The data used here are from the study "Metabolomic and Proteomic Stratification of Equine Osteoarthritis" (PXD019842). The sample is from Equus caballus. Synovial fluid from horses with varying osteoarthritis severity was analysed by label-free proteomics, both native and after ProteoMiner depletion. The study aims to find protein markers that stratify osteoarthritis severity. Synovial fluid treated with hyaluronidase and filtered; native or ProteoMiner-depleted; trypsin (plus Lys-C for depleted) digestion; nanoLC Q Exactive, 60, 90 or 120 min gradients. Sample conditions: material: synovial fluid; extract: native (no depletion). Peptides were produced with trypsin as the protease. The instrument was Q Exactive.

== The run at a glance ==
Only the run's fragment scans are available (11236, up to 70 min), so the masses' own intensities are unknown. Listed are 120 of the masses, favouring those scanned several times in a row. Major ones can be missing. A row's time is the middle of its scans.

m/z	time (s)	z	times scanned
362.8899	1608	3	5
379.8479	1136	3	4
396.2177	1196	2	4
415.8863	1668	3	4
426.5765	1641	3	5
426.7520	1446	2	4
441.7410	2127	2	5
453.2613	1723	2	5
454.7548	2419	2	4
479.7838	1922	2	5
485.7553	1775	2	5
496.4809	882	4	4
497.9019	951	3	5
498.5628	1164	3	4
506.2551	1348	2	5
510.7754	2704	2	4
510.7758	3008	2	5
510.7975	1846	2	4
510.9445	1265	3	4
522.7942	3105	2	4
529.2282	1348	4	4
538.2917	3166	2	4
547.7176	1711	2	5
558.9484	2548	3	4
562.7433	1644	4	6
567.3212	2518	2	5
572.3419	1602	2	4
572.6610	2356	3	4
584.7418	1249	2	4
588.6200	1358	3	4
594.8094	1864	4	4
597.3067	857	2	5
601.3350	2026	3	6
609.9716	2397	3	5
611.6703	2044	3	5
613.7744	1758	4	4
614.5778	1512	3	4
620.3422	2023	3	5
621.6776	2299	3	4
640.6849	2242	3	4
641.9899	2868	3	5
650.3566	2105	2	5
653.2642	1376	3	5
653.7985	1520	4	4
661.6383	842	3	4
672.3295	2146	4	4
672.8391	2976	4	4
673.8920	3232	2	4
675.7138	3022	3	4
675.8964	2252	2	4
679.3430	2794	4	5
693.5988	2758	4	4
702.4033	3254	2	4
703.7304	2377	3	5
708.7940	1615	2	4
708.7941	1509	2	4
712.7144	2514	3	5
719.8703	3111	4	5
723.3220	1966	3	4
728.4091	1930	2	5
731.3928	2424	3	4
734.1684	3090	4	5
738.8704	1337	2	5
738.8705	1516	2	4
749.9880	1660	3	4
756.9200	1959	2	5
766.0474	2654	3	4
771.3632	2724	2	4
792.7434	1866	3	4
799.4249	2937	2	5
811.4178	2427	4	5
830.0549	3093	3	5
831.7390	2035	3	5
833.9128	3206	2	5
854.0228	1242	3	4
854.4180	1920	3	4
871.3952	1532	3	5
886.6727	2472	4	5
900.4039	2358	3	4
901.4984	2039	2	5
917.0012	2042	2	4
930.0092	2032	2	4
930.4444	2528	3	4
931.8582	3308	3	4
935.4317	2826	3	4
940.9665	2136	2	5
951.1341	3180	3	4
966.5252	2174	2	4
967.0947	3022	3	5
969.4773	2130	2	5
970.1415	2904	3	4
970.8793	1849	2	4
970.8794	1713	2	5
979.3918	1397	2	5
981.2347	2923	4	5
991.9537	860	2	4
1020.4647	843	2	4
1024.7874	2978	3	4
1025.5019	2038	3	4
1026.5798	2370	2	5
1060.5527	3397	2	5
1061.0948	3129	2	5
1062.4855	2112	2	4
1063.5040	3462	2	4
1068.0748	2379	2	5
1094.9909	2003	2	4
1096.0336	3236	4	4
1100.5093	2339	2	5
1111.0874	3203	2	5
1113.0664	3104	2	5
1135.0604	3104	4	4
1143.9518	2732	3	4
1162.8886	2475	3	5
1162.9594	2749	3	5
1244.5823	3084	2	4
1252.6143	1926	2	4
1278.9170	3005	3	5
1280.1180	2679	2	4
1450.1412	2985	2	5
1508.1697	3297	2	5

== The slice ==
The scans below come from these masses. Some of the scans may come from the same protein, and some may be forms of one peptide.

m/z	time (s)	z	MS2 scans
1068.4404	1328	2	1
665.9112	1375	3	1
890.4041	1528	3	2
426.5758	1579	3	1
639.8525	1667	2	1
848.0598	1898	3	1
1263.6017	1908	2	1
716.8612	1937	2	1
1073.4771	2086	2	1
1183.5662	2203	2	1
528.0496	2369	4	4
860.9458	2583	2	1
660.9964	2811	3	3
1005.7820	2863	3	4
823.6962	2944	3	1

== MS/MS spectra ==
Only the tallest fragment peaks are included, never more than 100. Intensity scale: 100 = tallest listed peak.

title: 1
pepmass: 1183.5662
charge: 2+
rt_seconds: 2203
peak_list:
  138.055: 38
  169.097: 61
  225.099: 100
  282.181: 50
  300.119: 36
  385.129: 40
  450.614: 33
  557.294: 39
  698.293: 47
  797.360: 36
Leading candidate: SHC(+57.02)IAEVKEDDLPSDLPALAAD - 0.60
From: Albumin (ALB, P35747), if the peptide is right
Annotation:
ion	m/z
b2	225.10
internal-PA	169.10
internal-LPA	282.18
b6	698.29
b3	385.13
y6	557.29
internal-PSD	300.12
b7	797.36

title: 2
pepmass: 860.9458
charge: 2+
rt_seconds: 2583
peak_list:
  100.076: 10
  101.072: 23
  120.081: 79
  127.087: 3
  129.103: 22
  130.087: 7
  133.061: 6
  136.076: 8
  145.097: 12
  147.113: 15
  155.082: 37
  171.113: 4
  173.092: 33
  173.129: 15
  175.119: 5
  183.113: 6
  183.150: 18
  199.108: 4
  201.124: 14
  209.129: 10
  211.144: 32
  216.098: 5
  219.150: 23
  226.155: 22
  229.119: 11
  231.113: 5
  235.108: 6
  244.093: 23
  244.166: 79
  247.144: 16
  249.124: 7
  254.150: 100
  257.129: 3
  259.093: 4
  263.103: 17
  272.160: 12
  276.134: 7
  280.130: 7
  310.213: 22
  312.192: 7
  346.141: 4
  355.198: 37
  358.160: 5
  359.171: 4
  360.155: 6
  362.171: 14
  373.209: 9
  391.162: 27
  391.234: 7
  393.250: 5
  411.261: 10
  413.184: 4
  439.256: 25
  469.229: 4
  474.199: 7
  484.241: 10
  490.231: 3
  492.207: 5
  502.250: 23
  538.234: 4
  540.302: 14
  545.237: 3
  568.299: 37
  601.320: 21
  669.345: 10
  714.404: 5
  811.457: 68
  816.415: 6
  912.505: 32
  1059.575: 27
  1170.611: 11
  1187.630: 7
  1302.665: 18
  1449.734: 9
Leading candidate: ATVFDQFTPLVEEPK - 0.99
From: a variant or close relative of Albumin (ALB, P35747)
Annotation:
ion	m/z
b3-H2O	254.15
immonium F	120.08
y2	244.17
y7	811.46
internal-PLVEE	568.30
b2-H2O	155.08
y3-H2O	355.20
b2	173.09
internal-PL	211.14
y8	912.51
y9	1059.58
internal-FDQ	391.16
internal-PLVE	439.26
internal-DQ	244.09
y4	502.25
internal-VF-CO	219.15
immonium Q	101.07
y2-H2O	226.16
internal-PLV	310.21
y1-H2O	129.10
y5	601.32
internal-PL-CO	183.15
y11	1302.67
internal-FD	263.10
internal-VF	247.14
y1	147.11
internal-TV-CO	173.13
internal-TV	201.12
internal-VFD	362.17
a2	145.10
b3	272.16
y10-NH3	1170.61
internal-VE	229.12
y4-H2O	484.24
internal-TPLV	411.26
y3	373.21
y12	1449.73
internal-QF	276.13
y1-NH3	130.09
internal-FT	249.12
y10	1187.63
internal-TPL	312.19
internal-TV-H2O	183.11
internal-FD-CO	235.11
y14-H2O++	816.42
internal-FT-H2O	231.11
internal-DQ-CO	216.10
internal-VEE	358.16
y6	714.40
internal-DQFT	492.21
internal-TP	199.11
internal-EE	259.09
internal-TP-CO	171.11
internal-FDQF	538.23
internal-VFDQ	490.23

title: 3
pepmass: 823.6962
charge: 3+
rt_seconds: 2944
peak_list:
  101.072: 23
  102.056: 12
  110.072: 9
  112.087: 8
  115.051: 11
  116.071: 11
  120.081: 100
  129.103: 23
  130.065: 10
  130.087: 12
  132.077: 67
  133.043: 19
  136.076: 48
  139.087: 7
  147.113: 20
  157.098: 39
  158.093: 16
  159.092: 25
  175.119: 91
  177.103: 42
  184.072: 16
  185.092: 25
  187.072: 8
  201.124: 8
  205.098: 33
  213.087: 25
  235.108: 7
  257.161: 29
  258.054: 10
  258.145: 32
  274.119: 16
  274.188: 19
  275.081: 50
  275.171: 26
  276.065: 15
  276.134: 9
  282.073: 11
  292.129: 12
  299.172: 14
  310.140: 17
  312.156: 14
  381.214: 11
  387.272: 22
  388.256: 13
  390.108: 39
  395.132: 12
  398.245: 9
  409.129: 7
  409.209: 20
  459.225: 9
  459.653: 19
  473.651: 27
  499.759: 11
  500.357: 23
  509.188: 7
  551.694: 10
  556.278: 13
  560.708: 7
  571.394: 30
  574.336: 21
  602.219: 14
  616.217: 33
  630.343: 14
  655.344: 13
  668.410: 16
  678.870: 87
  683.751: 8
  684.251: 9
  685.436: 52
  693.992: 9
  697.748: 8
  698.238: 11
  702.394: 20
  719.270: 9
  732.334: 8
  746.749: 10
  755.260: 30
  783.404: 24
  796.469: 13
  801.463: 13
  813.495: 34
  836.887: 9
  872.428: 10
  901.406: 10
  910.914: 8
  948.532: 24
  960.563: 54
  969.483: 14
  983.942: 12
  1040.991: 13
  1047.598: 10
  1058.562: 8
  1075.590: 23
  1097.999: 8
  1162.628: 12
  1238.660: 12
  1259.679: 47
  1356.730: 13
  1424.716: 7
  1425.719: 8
Leading candidate: NC(+57.02)DLFEEVGEYDFQNALIVR with a calcium ion in place of two protons (+37.947 Da); the site is not settled - 0.90
From: Albumin (ALB, P35747)
Annotation:
ion	m/z
immonium F	120.08
y1	175.12
y8	960.56
y6	685.44
b2	275.08
immonium Y	136.08
b3	390.11
y7	813.50
y5	571.39
y2-NH3	257.16
y9	1075.59
y4	500.36
immonium Q	101.07
y3	387.27
y2	274.19
immonium C(cam)	133.04
y1-NH3	158.09
y6-NH3	668.41
internal-NAL	299.17
y7-NH3	796.47
y10	1238.66
y16++	983.94
immonium E	102.06
y15-H2O++	901.41
b2-NH3	258.05
y17+++	693.99
y14-H2O++	836.89
immonium R-NH3	112.09
y9-NH3	1058.56
y18+++	732.33
y18++	1098.00
y12 isotope	1425.72
y12	1424.72

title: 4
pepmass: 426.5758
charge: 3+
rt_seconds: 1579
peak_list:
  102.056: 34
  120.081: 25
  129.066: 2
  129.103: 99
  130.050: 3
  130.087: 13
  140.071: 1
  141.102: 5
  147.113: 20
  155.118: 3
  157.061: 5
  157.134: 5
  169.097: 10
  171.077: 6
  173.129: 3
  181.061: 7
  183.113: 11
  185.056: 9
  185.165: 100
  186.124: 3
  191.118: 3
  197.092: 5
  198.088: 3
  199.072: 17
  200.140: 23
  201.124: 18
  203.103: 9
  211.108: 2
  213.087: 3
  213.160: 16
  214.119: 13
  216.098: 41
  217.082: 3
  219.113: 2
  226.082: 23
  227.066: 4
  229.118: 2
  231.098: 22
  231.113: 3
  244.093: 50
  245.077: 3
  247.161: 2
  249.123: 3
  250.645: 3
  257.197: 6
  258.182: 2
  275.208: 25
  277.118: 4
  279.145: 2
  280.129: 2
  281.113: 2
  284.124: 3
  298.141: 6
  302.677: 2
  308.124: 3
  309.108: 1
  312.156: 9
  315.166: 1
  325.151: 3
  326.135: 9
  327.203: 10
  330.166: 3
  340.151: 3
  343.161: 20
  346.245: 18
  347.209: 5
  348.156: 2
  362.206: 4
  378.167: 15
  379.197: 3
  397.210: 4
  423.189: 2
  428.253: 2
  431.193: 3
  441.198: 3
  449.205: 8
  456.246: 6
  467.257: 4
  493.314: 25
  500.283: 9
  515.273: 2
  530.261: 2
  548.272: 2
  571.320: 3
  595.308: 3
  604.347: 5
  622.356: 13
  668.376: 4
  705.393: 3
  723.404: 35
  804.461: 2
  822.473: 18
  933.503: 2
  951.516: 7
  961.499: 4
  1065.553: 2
Leading candidate: LVNEVTEFAKK - 0.99
From: Albumin (ALB, P35747)
Annotation:
ion	m/z
a2	185.17
y1-H2O	129.10
y6	723.40
immonium E	102.06
y2	275.21
y4	493.31
immonium F	120.08
internal-VNE	343.16
y1	147.11
y3	346.25
y7	822.47
b2	213.16
internal-TEF	378.17
y5	622.36
y1-NH3	130.09
b3	327.20
internal-EVT-H2O	312.16
internal-TEFA	449.21
y8	951.52
y2-H2O	257.20
b4	456.25
internal-FAK	347.21
y5-H2O	604.35
y8-H2O++	467.26
y6++	362.21
internal-EVT	330.17
internal-VNE-H2O	325.15
y6-H2O	705.39
y2-NH3	258.18
y4++	247.16
y7-H2O	804.46
internal-EFA	348.16
y5-H2O++	302.68
y8-H2O	933.50
y9	1065.55
a4	428.25

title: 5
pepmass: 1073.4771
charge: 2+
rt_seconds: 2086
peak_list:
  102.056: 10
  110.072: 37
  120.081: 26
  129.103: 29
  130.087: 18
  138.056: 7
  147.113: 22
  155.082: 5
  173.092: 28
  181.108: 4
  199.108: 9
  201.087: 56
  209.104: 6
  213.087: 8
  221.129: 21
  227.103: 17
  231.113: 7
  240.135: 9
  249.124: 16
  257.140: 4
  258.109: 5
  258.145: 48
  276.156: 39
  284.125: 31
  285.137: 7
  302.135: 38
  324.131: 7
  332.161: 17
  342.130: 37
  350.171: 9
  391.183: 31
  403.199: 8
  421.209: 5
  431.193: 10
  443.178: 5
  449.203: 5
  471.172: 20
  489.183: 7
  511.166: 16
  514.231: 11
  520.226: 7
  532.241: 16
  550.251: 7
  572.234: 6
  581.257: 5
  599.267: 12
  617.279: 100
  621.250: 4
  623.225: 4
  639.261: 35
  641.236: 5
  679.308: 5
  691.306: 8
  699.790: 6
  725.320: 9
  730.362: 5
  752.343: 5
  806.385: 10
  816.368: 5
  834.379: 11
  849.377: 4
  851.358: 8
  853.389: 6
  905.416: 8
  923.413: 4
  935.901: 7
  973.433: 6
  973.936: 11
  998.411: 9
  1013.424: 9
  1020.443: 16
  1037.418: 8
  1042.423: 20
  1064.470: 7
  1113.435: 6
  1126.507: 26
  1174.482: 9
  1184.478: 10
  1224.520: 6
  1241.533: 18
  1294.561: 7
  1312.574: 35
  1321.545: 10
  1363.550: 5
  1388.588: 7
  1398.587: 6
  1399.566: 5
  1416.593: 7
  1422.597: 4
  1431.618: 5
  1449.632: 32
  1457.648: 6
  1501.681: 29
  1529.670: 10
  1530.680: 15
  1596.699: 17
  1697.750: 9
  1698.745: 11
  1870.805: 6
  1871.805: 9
Leading candidate: unknown

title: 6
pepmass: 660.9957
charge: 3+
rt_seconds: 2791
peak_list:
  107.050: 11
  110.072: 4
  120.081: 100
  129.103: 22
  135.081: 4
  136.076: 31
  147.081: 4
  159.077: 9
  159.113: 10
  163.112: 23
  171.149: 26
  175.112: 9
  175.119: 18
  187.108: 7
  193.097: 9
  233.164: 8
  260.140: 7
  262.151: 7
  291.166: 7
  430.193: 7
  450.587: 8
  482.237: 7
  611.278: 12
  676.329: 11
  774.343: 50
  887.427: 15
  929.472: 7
Leading candidate: DAKDVFLGTFLYE(+57.02)YSR - 0.30
From: Albumin (ALB, P35747), if the peptide is right
Annotation:
ion	m/z
immonium F	120.08
y5	774.34
immonium Y	136.08
y1	175.12
y6	887.43
y4	611.28
b6	676.33
a2	159.08
b9-H2O	929.47
b4	430.19
y2	262.15

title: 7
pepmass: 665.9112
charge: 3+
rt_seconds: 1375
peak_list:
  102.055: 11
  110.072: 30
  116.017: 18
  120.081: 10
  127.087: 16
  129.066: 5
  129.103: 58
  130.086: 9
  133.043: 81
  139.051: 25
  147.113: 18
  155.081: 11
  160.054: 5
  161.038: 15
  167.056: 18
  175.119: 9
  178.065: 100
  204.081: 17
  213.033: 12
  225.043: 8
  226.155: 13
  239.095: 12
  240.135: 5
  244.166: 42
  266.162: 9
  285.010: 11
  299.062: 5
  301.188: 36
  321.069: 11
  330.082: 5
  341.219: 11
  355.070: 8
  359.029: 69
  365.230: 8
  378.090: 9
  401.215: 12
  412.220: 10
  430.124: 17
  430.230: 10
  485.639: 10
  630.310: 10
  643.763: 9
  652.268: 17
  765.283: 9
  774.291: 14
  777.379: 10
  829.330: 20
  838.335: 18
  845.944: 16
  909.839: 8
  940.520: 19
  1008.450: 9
Leading candidate: C(+57.02)C(+57.02)GAEDKEAC(+57.02)FAEEGPK plus a calcium ion in place of two protons (+37.947 Da), site not determined - 0.90
From: a variant or close relative of Albumin (ALB, P35747)
Annotation:
ion	m/z
a1	133.04
y1-H2O	129.10
y2	244.17
y3	301.19
y15-H2O++	829.33
y1	147.11
y15++	838.34
y11++	652.27
y2-H2O	226.16
b2	321.07
immonium E	102.06
y4	430.23
y4-H2O	412.22
y6	630.31
b8-H2O++	485.64
immonium F	120.08
y7	777.38
y1-NH3	130.09
b3	378.09
y9	1008.45
y16-NH3++	909.84

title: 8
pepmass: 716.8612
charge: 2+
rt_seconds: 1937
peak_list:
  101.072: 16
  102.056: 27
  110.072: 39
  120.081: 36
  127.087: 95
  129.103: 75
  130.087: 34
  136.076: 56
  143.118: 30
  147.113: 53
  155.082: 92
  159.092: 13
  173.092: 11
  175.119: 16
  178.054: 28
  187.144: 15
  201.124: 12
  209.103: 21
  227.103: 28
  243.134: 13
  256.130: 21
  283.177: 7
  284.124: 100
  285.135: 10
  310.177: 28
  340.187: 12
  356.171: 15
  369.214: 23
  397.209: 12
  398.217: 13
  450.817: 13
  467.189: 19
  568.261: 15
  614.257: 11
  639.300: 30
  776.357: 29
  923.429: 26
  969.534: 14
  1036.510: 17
Leading candidate: GPELLFHAEEYK - 0.99
From: Albumin (ALB, P35747)
Annotation:
ion	m/z
b3	284.12
a2	127.09
b2	155.08
y1-H2O	129.10
immonium Y	136.08
y1	147.11
immonium H	110.07
immonium F	120.08
y1-NH3	130.09
y5	639.30
y6	776.36
internal-PE	227.10
y2	310.18
immonium E	102.06
y7	923.43
a4	369.21
internal-HA	209.10
a3	256.13
internal-HAEE	467.19
y8	1036.51
internal-FHA	356.17
y4	568.26
internal-LFH	398.22
internal-EL	243.13
b4	397.21
internal-PEL	340.19
internal-FH	285.14

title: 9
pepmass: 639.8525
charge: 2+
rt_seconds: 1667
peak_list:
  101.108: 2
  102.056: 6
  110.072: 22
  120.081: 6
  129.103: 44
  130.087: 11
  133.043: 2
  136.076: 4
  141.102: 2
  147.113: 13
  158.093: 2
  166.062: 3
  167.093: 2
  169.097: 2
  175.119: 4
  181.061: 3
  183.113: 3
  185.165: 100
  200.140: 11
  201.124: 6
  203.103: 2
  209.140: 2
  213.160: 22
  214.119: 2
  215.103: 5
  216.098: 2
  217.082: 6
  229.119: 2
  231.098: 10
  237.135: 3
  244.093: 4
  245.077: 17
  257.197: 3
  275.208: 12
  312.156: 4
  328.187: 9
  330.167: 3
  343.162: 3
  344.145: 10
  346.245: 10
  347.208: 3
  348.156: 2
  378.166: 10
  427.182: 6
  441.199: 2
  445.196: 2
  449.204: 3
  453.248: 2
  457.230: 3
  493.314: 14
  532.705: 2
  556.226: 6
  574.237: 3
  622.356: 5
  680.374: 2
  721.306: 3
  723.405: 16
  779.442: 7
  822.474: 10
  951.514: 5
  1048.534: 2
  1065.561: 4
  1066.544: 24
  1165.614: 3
Relative to scan 4, the neutral mass is about 0.98 Da heavier. Shared peaks include that scan's y1, y2, y3, y4, y5, y6, y7 and y8. Moved by the same mass: that scan's b3 to 328.19, b4 to 457.23, y9 to 1066.54.
Leading candidate: LVN(+0.98)EVTEFAKK - 0.99
From: Albumin (ALB, P35747)
Annotation:
ion	m/z
a2	185.17
y1-H2O	129.10
y9	1066.54
b2	213.16
internal-N(+0.98)E	245.08
y6	723.41
y4	493.31
y1	147.11
y2	275.21
internal-AK	200.14
y1-NH3	130.09
y3	346.25
y7	822.47
internal-VN(+0.98)E	344.15
internal-TEF	378.17
internal-TE	231.10
b3	328.19
immonium F	120.08
internal-N(+0.98)E-CO	217.08
internal-VT	201.12
immonium E	102.06
y8	951.51
internal-VN(+0.98)	215.10
y5	622.36
internal-EVT-H2O	312.16
internal-TEFA	449.20
y2-H2O	257.20
internal-FAK	347.21
y10	1165.61
internal-VT-H2O	183.11
internal-EVT	330.17
b4	457.23
y9-H2O	1048.53
internal-EV	229.12
internal-N(+0.98)EVT	445.20
internal-TE-CO	203.10
internal-EFA	348.16
immonium K	101.11

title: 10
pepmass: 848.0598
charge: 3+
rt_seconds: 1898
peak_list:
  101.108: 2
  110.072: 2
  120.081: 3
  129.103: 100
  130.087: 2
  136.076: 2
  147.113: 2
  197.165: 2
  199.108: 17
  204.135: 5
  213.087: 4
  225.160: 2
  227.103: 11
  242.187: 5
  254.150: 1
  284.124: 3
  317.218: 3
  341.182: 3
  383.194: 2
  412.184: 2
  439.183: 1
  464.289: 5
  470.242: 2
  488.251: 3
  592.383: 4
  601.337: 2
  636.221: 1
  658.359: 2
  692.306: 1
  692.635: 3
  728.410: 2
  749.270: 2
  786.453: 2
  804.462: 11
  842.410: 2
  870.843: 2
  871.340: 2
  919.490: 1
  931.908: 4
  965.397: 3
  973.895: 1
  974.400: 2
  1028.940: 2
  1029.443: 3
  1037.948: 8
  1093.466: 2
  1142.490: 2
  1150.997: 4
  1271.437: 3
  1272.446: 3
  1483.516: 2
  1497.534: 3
Leading candidate: LKPEPDAQC(+57.02)AAFQEDPDKFLGK with a calcium ion in place of two protons (+37.947 Da) (unlocalised) - 0.40
From: Albumin (ALB, P35747), if the peptide is right
Annotation:
ion	m/z
y1-H2O	129.10
y7	804.46
y18++	1037.95
b2	242.19
y4	464.29
y2	204.14
y5	592.38
y20++	1151.00
y16++	931.91
y18-NH3++	1029.44
internal-PDK	341.18
internal-PDA	284.12
immonium F	120.08
y3	317.22
internal-PDKF	488.25
y20-NH3++	1142.49
y18-H2O++	1028.94
internal-PDKFL	601.34
b2-NH3	225.16
y1-NH3	130.09
y19-H2O++	1093.47
immonium K	101.11
y1	147.11
y7-H2O	786.45
internal-PDAQ	412.18
internal-PDKFLG	658.36
y8	919.49
internal-PEPD	439.18

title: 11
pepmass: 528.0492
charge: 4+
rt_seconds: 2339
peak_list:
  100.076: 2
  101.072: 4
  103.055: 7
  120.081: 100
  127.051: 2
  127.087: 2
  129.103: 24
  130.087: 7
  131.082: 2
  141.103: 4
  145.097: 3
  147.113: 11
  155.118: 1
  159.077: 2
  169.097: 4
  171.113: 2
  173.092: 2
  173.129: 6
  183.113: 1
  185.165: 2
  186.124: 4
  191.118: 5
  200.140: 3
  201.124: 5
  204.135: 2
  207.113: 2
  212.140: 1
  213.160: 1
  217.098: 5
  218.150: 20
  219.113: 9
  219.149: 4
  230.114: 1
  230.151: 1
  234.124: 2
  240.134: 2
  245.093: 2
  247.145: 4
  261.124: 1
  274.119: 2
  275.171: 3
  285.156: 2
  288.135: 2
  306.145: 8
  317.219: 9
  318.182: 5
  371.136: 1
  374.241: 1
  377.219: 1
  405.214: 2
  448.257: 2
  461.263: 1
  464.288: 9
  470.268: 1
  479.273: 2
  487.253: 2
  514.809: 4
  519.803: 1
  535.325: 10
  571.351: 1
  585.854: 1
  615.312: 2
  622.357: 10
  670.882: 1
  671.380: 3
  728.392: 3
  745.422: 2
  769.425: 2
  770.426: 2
Leading candidate: (+57.02)-ATKEQLKTVLGNFSAFVAK - 0.65
From: Albumin (ALB, P35747), if the peptide is right
Annotation:
ion	m/z
immonium F	120.08
y1-H2O	129.10
y2	218.15
y1	147.11
y6	622.36
y5	535.33
internal-AF	219.11
y3	317.22
y4	464.29
internal-FSA	306.15
y1-NH3	130.09
y2-NH3	201.12
internal-AFV	318.18
internal-AF-CO	191.12
internal-FV-CO	219.15
a1	101.07
internal-FV	247.15
y2-H2O	200.14
b6	728.39
internal-LG	171.11
internal-VL-CO	185.17
internal-FSA-H2O	288.14
internal-SA-CO	131.08
b5	615.31
internal-SAFV	405.21
b8++	479.27
internal-LGN	285.16
internal-SA	159.08
y7	769.43
b4	487.25
b8-H2O++	470.27
b9-H2O++	519.80
internal-TK-H2O	212.14
b12++	670.88
y13+++	461.26
internal-VL	213.16
b2	230.11
internal-TK	230.15

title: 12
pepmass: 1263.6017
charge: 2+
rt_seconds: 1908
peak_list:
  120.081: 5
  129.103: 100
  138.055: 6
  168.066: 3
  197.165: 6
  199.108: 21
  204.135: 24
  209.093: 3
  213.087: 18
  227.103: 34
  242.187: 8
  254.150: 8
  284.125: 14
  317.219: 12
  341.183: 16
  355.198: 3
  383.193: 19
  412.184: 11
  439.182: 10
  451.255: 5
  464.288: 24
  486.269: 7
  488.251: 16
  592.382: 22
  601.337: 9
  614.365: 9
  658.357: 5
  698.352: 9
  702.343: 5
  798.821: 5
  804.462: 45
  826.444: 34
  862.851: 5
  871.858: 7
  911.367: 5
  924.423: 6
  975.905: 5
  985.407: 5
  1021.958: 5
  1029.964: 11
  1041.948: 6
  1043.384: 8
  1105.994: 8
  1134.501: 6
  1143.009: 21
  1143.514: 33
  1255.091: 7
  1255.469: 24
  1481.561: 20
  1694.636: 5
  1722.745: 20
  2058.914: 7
Leading candidate: LKPEPDAQC(+57.02)AAFQEDPDKFLGK + a sodium ion in place of a proton (+21.982 Da) (site open) - 0.40
From: Albumin (ALB, P35747), if the peptide is right
Annotation:
ion	m/z
y1-H2O	129.10
y7	804.46
y20++ isotope	1143.51
y4	464.29
y2	204.14
y5	592.38
y20++	1143.01
b15	1722.75
internal-PDKF	488.25
internal-PDK	341.18
y3	317.22
y18++	1029.96
internal-PDKFL	601.34
b2	242.19
y18	2058.91
precursor-NH3++	1255.09
y20-NH3++	1134.50
immonium F	120.08
b4-NH3	451.26
b6	702.34
internal-PDKFLG	658.36
internal-KPE	355.20

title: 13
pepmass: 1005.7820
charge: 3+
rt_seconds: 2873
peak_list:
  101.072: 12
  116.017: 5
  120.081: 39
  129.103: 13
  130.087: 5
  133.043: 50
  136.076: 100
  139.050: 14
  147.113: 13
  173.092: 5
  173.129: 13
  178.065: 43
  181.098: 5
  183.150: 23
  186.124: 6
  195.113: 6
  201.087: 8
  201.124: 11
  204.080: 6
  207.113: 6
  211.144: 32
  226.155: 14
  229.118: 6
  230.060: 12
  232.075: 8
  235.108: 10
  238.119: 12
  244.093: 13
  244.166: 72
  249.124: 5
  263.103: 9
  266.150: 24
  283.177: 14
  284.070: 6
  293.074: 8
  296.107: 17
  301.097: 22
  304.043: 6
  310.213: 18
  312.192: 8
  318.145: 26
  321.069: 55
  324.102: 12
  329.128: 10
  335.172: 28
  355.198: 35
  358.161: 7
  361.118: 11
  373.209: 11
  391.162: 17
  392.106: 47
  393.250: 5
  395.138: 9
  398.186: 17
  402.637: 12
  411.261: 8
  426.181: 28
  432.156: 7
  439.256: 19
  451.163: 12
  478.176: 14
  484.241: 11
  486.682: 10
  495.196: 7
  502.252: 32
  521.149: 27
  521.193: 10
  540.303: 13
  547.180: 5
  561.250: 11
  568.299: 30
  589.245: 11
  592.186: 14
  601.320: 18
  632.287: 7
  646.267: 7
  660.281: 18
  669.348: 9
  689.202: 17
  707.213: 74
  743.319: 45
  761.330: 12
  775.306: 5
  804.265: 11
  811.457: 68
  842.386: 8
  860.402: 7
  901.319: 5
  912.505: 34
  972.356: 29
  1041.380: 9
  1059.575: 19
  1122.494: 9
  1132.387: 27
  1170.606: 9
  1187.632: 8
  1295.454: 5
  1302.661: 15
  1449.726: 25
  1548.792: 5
Relative to scan 2, the neutral mass is about 1294.45 Da heavier. Shared peaks include that scan's y4, y5, y7, y8, y9, y10, y11 and y12.
Leading candidate: C(+57.02)C(+57.02)AEADPPAC(+57.02)YATVFDQFTPLVEEPK - 0.99
From: a variant or close relative of Albumin (ALB, P35747)
Annotation:
ion	m/z
immonium Y	136.08
b6	707.21
y2	244.17
y7	811.46
b2	321.07
a1	133.04
b3	392.11
immonium F	120.08
y3-H2O	355.20
y8	912.51
y4	502.25
internal-PL	211.14
internal-PLVEE	568.30
b9	972.36
internal-PPAC(+57.02)	426.18
b10	1132.39
b4	521.15
y12	1449.73
internal-PPA	266.15
internal-PL-CO	183.15
internal-PLVE	439.26
y9	1059.58
y5	601.32
internal-PPAC(+57.02)YA	660.28
internal-PLV	310.21
b6-H2O	689.20
internal-FDQ	391.16
internal-C(+57.02)Y-CO	296.11
y11	1302.66
b5	592.19
y2-H2O	226.16
y1	147.11
internal-DQ	244.09
internal-TV-CO	173.13
y1-H2O	129.10
internal-C(+57.02)Y	324.10
immonium Q	101.07
b7	804.27
y4-H2O	484.24
internal-C(+57.02)AE	361.12
internal-TV	201.12
internal-PPAC(+57.02)Y	589.25
y3	373.21
internal-PAC(+57.02)	329.13
internal-YA	235.11
y10-NH3	1170.61
internal-FD	263.10
internal-AC(+57.02)Y	395.14
y10	1187.63
internal-TPLV	411.26
internal-AE	201.09
internal-TPL	312.19
a2	293.07
internal-C(+57.02)A	232.08
internal-VEE	358.16
internal-C(+57.02)AEA	432.16
internal-PP	195.11
internal-C(+57.02)A-CO	204.08
internal-VE	229.12
internal-YA-CO	207.11
y1-NH3	130.09
internal-AT	173.09
b8	901.32
y13	1548.79
b11	1295.45
internal-FT	249.12

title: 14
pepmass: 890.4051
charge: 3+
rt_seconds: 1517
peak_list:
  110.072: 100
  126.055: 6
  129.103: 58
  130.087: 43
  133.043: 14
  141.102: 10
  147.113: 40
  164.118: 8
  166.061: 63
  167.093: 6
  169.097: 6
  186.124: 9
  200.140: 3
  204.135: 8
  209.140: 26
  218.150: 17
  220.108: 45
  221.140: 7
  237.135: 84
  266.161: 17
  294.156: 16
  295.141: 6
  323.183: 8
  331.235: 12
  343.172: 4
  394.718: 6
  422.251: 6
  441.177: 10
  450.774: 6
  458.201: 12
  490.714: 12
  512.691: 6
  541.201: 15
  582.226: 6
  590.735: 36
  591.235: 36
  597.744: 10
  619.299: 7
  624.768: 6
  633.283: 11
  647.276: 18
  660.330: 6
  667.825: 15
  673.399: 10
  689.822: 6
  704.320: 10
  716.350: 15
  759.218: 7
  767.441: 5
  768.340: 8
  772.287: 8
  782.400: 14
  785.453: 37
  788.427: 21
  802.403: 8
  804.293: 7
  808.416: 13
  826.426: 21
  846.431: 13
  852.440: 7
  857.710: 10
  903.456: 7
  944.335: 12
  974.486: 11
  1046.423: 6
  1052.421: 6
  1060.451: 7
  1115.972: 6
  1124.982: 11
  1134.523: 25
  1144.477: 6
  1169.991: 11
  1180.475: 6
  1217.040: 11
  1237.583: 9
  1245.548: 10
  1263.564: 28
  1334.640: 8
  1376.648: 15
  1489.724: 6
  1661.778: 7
Leading candidate: VHK(+57.02)EC(+57.02)C(+57.02)HGDLLEC(+57.02)ADDRADLAK - 0.45; alternatively VHKEC(+57.02)C(+57.02)H(+57.02)GDLLEC(+57.02)ADDRADLAK - 0.10; alternatively (+57.02)-VHKEC(+57.02)C(+57.02)HGDLLEC(+57.02)ADDRADLAK - 0.10
These differ only in where the modification sits.
From: Albumin (ALB, P35747), if the peptide is right
Annotation under the best match:
ion	m/z
immonium H	110.07
b2	237.14
y1-H2O	129.10
y1-NH3	130.09
y1	147.11
b9++ isotope	591.24
b9++	590.74
y11	1263.56
a2	209.14
y10	1134.52
y7	788.43
b10++	647.28
y2	218.15
y12	1376.65
immonium C(cam)	133.04
internal-ADDR	458.20
y3	331.24
b19++	1169.99
y20++	1217.04
y9	974.49
y6	673.40
y11-H2O	1245.55
internal-HK(+57.02)	323.18
b12++	768.34
y15	1661.78
y8	903.46
b9-NH3++	582.23
y13	1489.72
b3	422.25
y7++	394.72
y19-NH3++	1115.97
b9	1180.48
internal-DRA	343.17
y2-H2O	200.14

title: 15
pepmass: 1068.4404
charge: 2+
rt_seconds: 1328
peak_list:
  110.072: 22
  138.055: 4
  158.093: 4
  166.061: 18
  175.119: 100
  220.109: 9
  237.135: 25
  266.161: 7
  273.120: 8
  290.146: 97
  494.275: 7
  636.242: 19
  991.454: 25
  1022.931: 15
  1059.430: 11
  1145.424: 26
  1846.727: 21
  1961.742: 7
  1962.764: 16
Leading candidate: VHKEC(+57.02)C(+57.02)HGDLLEC(+57.02)ADDR with a sodium ion in place of a proton (+21.982 Da); the site is not settled - 0.40
From: Albumin (ALB, P35747), if the peptide is right
Annotation:
ion	m/z
y1	175.12
y2	290.15
b9	1145.42
b2	237.14
y8	991.45
immonium H	110.07
b15	1846.73
y5	636.24
precursor-H2O++	1059.43
y2-NH3	273.12
internal-HK	266.16
b4	494.28
b16	1961.74
y1-NH3	158.09

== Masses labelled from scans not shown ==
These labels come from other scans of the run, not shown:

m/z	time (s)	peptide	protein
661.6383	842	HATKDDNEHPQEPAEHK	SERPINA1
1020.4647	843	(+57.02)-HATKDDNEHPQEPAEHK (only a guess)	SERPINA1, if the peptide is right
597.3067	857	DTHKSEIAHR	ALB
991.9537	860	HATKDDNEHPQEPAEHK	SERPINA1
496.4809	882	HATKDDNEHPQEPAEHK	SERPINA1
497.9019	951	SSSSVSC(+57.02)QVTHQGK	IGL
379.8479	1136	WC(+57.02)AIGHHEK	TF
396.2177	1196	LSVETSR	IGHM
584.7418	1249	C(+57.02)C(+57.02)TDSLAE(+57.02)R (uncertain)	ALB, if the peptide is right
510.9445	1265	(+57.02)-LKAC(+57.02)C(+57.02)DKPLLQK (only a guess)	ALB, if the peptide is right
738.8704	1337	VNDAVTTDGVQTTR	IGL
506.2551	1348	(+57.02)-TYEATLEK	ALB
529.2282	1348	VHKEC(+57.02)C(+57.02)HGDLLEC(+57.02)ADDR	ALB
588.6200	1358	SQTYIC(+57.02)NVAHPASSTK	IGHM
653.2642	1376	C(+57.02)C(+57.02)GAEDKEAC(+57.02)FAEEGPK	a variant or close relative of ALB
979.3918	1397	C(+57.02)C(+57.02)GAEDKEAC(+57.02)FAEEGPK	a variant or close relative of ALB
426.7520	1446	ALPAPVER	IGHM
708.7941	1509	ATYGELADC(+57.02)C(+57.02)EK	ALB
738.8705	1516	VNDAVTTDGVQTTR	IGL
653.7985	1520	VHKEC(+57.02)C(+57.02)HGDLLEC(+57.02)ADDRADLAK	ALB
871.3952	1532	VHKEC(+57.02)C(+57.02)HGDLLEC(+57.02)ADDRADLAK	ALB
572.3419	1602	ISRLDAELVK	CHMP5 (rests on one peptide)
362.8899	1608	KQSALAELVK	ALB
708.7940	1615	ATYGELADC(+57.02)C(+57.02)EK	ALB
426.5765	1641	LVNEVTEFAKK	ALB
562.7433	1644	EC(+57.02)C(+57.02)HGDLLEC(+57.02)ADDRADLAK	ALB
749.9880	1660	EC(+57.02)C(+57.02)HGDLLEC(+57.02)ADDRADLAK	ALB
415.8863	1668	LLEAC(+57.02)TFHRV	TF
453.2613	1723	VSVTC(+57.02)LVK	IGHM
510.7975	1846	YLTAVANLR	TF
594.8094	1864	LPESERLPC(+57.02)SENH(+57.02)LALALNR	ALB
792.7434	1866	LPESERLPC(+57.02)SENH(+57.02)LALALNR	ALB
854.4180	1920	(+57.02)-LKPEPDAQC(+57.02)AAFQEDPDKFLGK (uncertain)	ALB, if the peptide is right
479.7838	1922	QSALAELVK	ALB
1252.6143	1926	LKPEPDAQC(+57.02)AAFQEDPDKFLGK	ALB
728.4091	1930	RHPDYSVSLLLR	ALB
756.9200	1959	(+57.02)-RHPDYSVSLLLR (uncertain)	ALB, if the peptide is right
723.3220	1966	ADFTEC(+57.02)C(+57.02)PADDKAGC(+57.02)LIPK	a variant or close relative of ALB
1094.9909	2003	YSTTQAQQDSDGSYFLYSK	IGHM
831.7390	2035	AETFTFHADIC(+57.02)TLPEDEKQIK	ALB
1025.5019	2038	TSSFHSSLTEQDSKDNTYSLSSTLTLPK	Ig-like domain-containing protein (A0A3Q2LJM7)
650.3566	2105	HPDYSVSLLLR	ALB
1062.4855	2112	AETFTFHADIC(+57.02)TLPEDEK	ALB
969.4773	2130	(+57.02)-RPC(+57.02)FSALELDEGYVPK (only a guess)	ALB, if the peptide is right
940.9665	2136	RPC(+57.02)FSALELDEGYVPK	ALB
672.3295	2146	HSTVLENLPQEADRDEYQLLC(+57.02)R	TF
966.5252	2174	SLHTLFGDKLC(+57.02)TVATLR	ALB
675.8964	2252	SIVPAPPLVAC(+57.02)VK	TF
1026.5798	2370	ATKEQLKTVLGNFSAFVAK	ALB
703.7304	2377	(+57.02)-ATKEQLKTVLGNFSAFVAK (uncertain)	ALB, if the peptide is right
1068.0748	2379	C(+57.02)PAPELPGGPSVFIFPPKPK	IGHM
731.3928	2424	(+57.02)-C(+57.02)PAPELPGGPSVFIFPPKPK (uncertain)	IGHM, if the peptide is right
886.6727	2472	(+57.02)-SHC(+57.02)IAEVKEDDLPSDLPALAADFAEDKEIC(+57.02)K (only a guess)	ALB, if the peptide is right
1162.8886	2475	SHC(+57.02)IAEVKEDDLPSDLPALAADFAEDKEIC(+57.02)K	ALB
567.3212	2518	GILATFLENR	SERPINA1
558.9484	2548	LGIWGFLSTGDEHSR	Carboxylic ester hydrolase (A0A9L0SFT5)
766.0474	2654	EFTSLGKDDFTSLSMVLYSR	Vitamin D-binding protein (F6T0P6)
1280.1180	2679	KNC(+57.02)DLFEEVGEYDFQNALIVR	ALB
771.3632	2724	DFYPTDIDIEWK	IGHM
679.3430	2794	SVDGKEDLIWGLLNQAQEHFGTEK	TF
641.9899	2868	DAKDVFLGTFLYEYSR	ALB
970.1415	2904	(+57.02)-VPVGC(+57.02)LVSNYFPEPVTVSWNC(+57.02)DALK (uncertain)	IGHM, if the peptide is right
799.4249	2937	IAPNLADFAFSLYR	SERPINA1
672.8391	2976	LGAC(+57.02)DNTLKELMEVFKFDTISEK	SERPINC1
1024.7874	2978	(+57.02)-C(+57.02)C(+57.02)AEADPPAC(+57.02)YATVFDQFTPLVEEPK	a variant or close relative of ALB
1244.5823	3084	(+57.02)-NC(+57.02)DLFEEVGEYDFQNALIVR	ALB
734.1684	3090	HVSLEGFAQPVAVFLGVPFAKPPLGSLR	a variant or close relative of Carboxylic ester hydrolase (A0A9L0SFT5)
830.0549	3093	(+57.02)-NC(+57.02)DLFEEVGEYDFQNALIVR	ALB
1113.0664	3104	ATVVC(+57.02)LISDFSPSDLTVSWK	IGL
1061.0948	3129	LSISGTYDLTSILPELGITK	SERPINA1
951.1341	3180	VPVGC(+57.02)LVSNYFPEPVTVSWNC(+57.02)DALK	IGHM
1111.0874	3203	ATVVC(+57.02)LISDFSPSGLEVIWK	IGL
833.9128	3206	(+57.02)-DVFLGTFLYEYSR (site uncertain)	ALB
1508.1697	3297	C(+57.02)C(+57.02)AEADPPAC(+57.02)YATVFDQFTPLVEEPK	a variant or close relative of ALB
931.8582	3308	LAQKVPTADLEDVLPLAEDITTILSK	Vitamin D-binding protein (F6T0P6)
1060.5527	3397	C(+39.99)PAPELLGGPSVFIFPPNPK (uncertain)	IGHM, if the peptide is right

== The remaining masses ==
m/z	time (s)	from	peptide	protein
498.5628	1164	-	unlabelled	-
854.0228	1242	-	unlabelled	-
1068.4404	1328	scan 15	VHKEC(+57.02)C(+57.02)HGDLLEC(+57.02)ADDR plus a sodium ion in place of a proton (+21.982 Da), site not determined (only a guess)	ALB, if the peptide is right
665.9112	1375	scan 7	C(+57.02)C(+57.02)GAEDKEAC(+57.02)FAEEGPK + a calcium ion in place of two protons (+37.947 Da) (site open)	a variant or close relative of ALB
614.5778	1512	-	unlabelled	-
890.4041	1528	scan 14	VHK(+57.02)EC(+57.02)C(+57.02)HGDLLEC(+57.02)ADDRADLAK (only a guess)	ALB, if the peptide is right
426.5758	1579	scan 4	LVNEVTEFAKK	ALB
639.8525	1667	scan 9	LVN(+0.98)EVTEFAKK	ALB
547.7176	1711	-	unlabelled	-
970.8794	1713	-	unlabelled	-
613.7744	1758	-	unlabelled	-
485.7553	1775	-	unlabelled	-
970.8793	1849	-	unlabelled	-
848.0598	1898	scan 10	LKPEPDAQC(+57.02)AAFQEDPDKFLGK with a calcium ion in place of two protons (+37.947 Da); the site is not settled (only a guess)	ALB, if the peptide is right
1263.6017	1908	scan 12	LKPEPDAQC(+57.02)AAFQEDPDKFLGK and a sodium ion in place of a proton (+21.982 Da), position not fixed by the fragments (only a guess)	ALB, if the peptide is right
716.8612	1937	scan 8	GPELLFHAEEYK	ALB
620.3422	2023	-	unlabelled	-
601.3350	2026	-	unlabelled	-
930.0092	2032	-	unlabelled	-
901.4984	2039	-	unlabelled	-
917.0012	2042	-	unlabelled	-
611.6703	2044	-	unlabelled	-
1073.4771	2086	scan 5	unlabelled	-
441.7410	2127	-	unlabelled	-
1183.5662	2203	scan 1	SHC(+57.02)IAEVKEDDLPSDLPALAAD (uncertain)	ALB, if the peptide is right
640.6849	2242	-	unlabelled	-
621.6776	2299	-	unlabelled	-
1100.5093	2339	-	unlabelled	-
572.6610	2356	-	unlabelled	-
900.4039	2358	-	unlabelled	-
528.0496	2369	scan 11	(+57.02)-ATKEQLKTVLGNFSAFVAK (uncertain)	ALB, if the peptide is right
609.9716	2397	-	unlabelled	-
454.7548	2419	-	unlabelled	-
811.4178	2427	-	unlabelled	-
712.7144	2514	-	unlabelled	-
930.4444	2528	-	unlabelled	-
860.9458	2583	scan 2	ATVFDQFTPLVEEPK	a variant or close relative of ALB
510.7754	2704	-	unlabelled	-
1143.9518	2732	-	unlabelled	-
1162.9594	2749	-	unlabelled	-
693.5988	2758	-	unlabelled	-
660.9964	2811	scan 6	DAKDVFLGTFLYE(+57.02)YSR (only a guess)	ALB, if the peptide is right
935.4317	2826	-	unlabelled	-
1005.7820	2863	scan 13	C(+57.02)C(+57.02)AEADPPAC(+57.02)YATVFDQFTPLVEEPK	a variant or close relative of ALB
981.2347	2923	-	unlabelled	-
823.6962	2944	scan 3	NC(+57.02)DLFEEVGEYDFQNALIVR with a calcium ion in place of two protons (+37.947 Da); the site is not settled	ALB
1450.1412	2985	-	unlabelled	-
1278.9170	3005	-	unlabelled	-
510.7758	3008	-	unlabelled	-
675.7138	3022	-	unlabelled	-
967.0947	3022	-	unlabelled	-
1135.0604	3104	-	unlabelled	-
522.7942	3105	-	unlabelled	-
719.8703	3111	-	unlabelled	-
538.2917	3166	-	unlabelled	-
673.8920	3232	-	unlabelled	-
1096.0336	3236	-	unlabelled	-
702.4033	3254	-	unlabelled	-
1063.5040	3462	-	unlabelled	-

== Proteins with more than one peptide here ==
- Scans 2, 3, 4, 7, 8, 9 and 13: 6 peptides of Albumin (ALB, P35747) or of its close relatives. Scans 1, 6, 10, 11, 12, 14 and 15 may belong here too.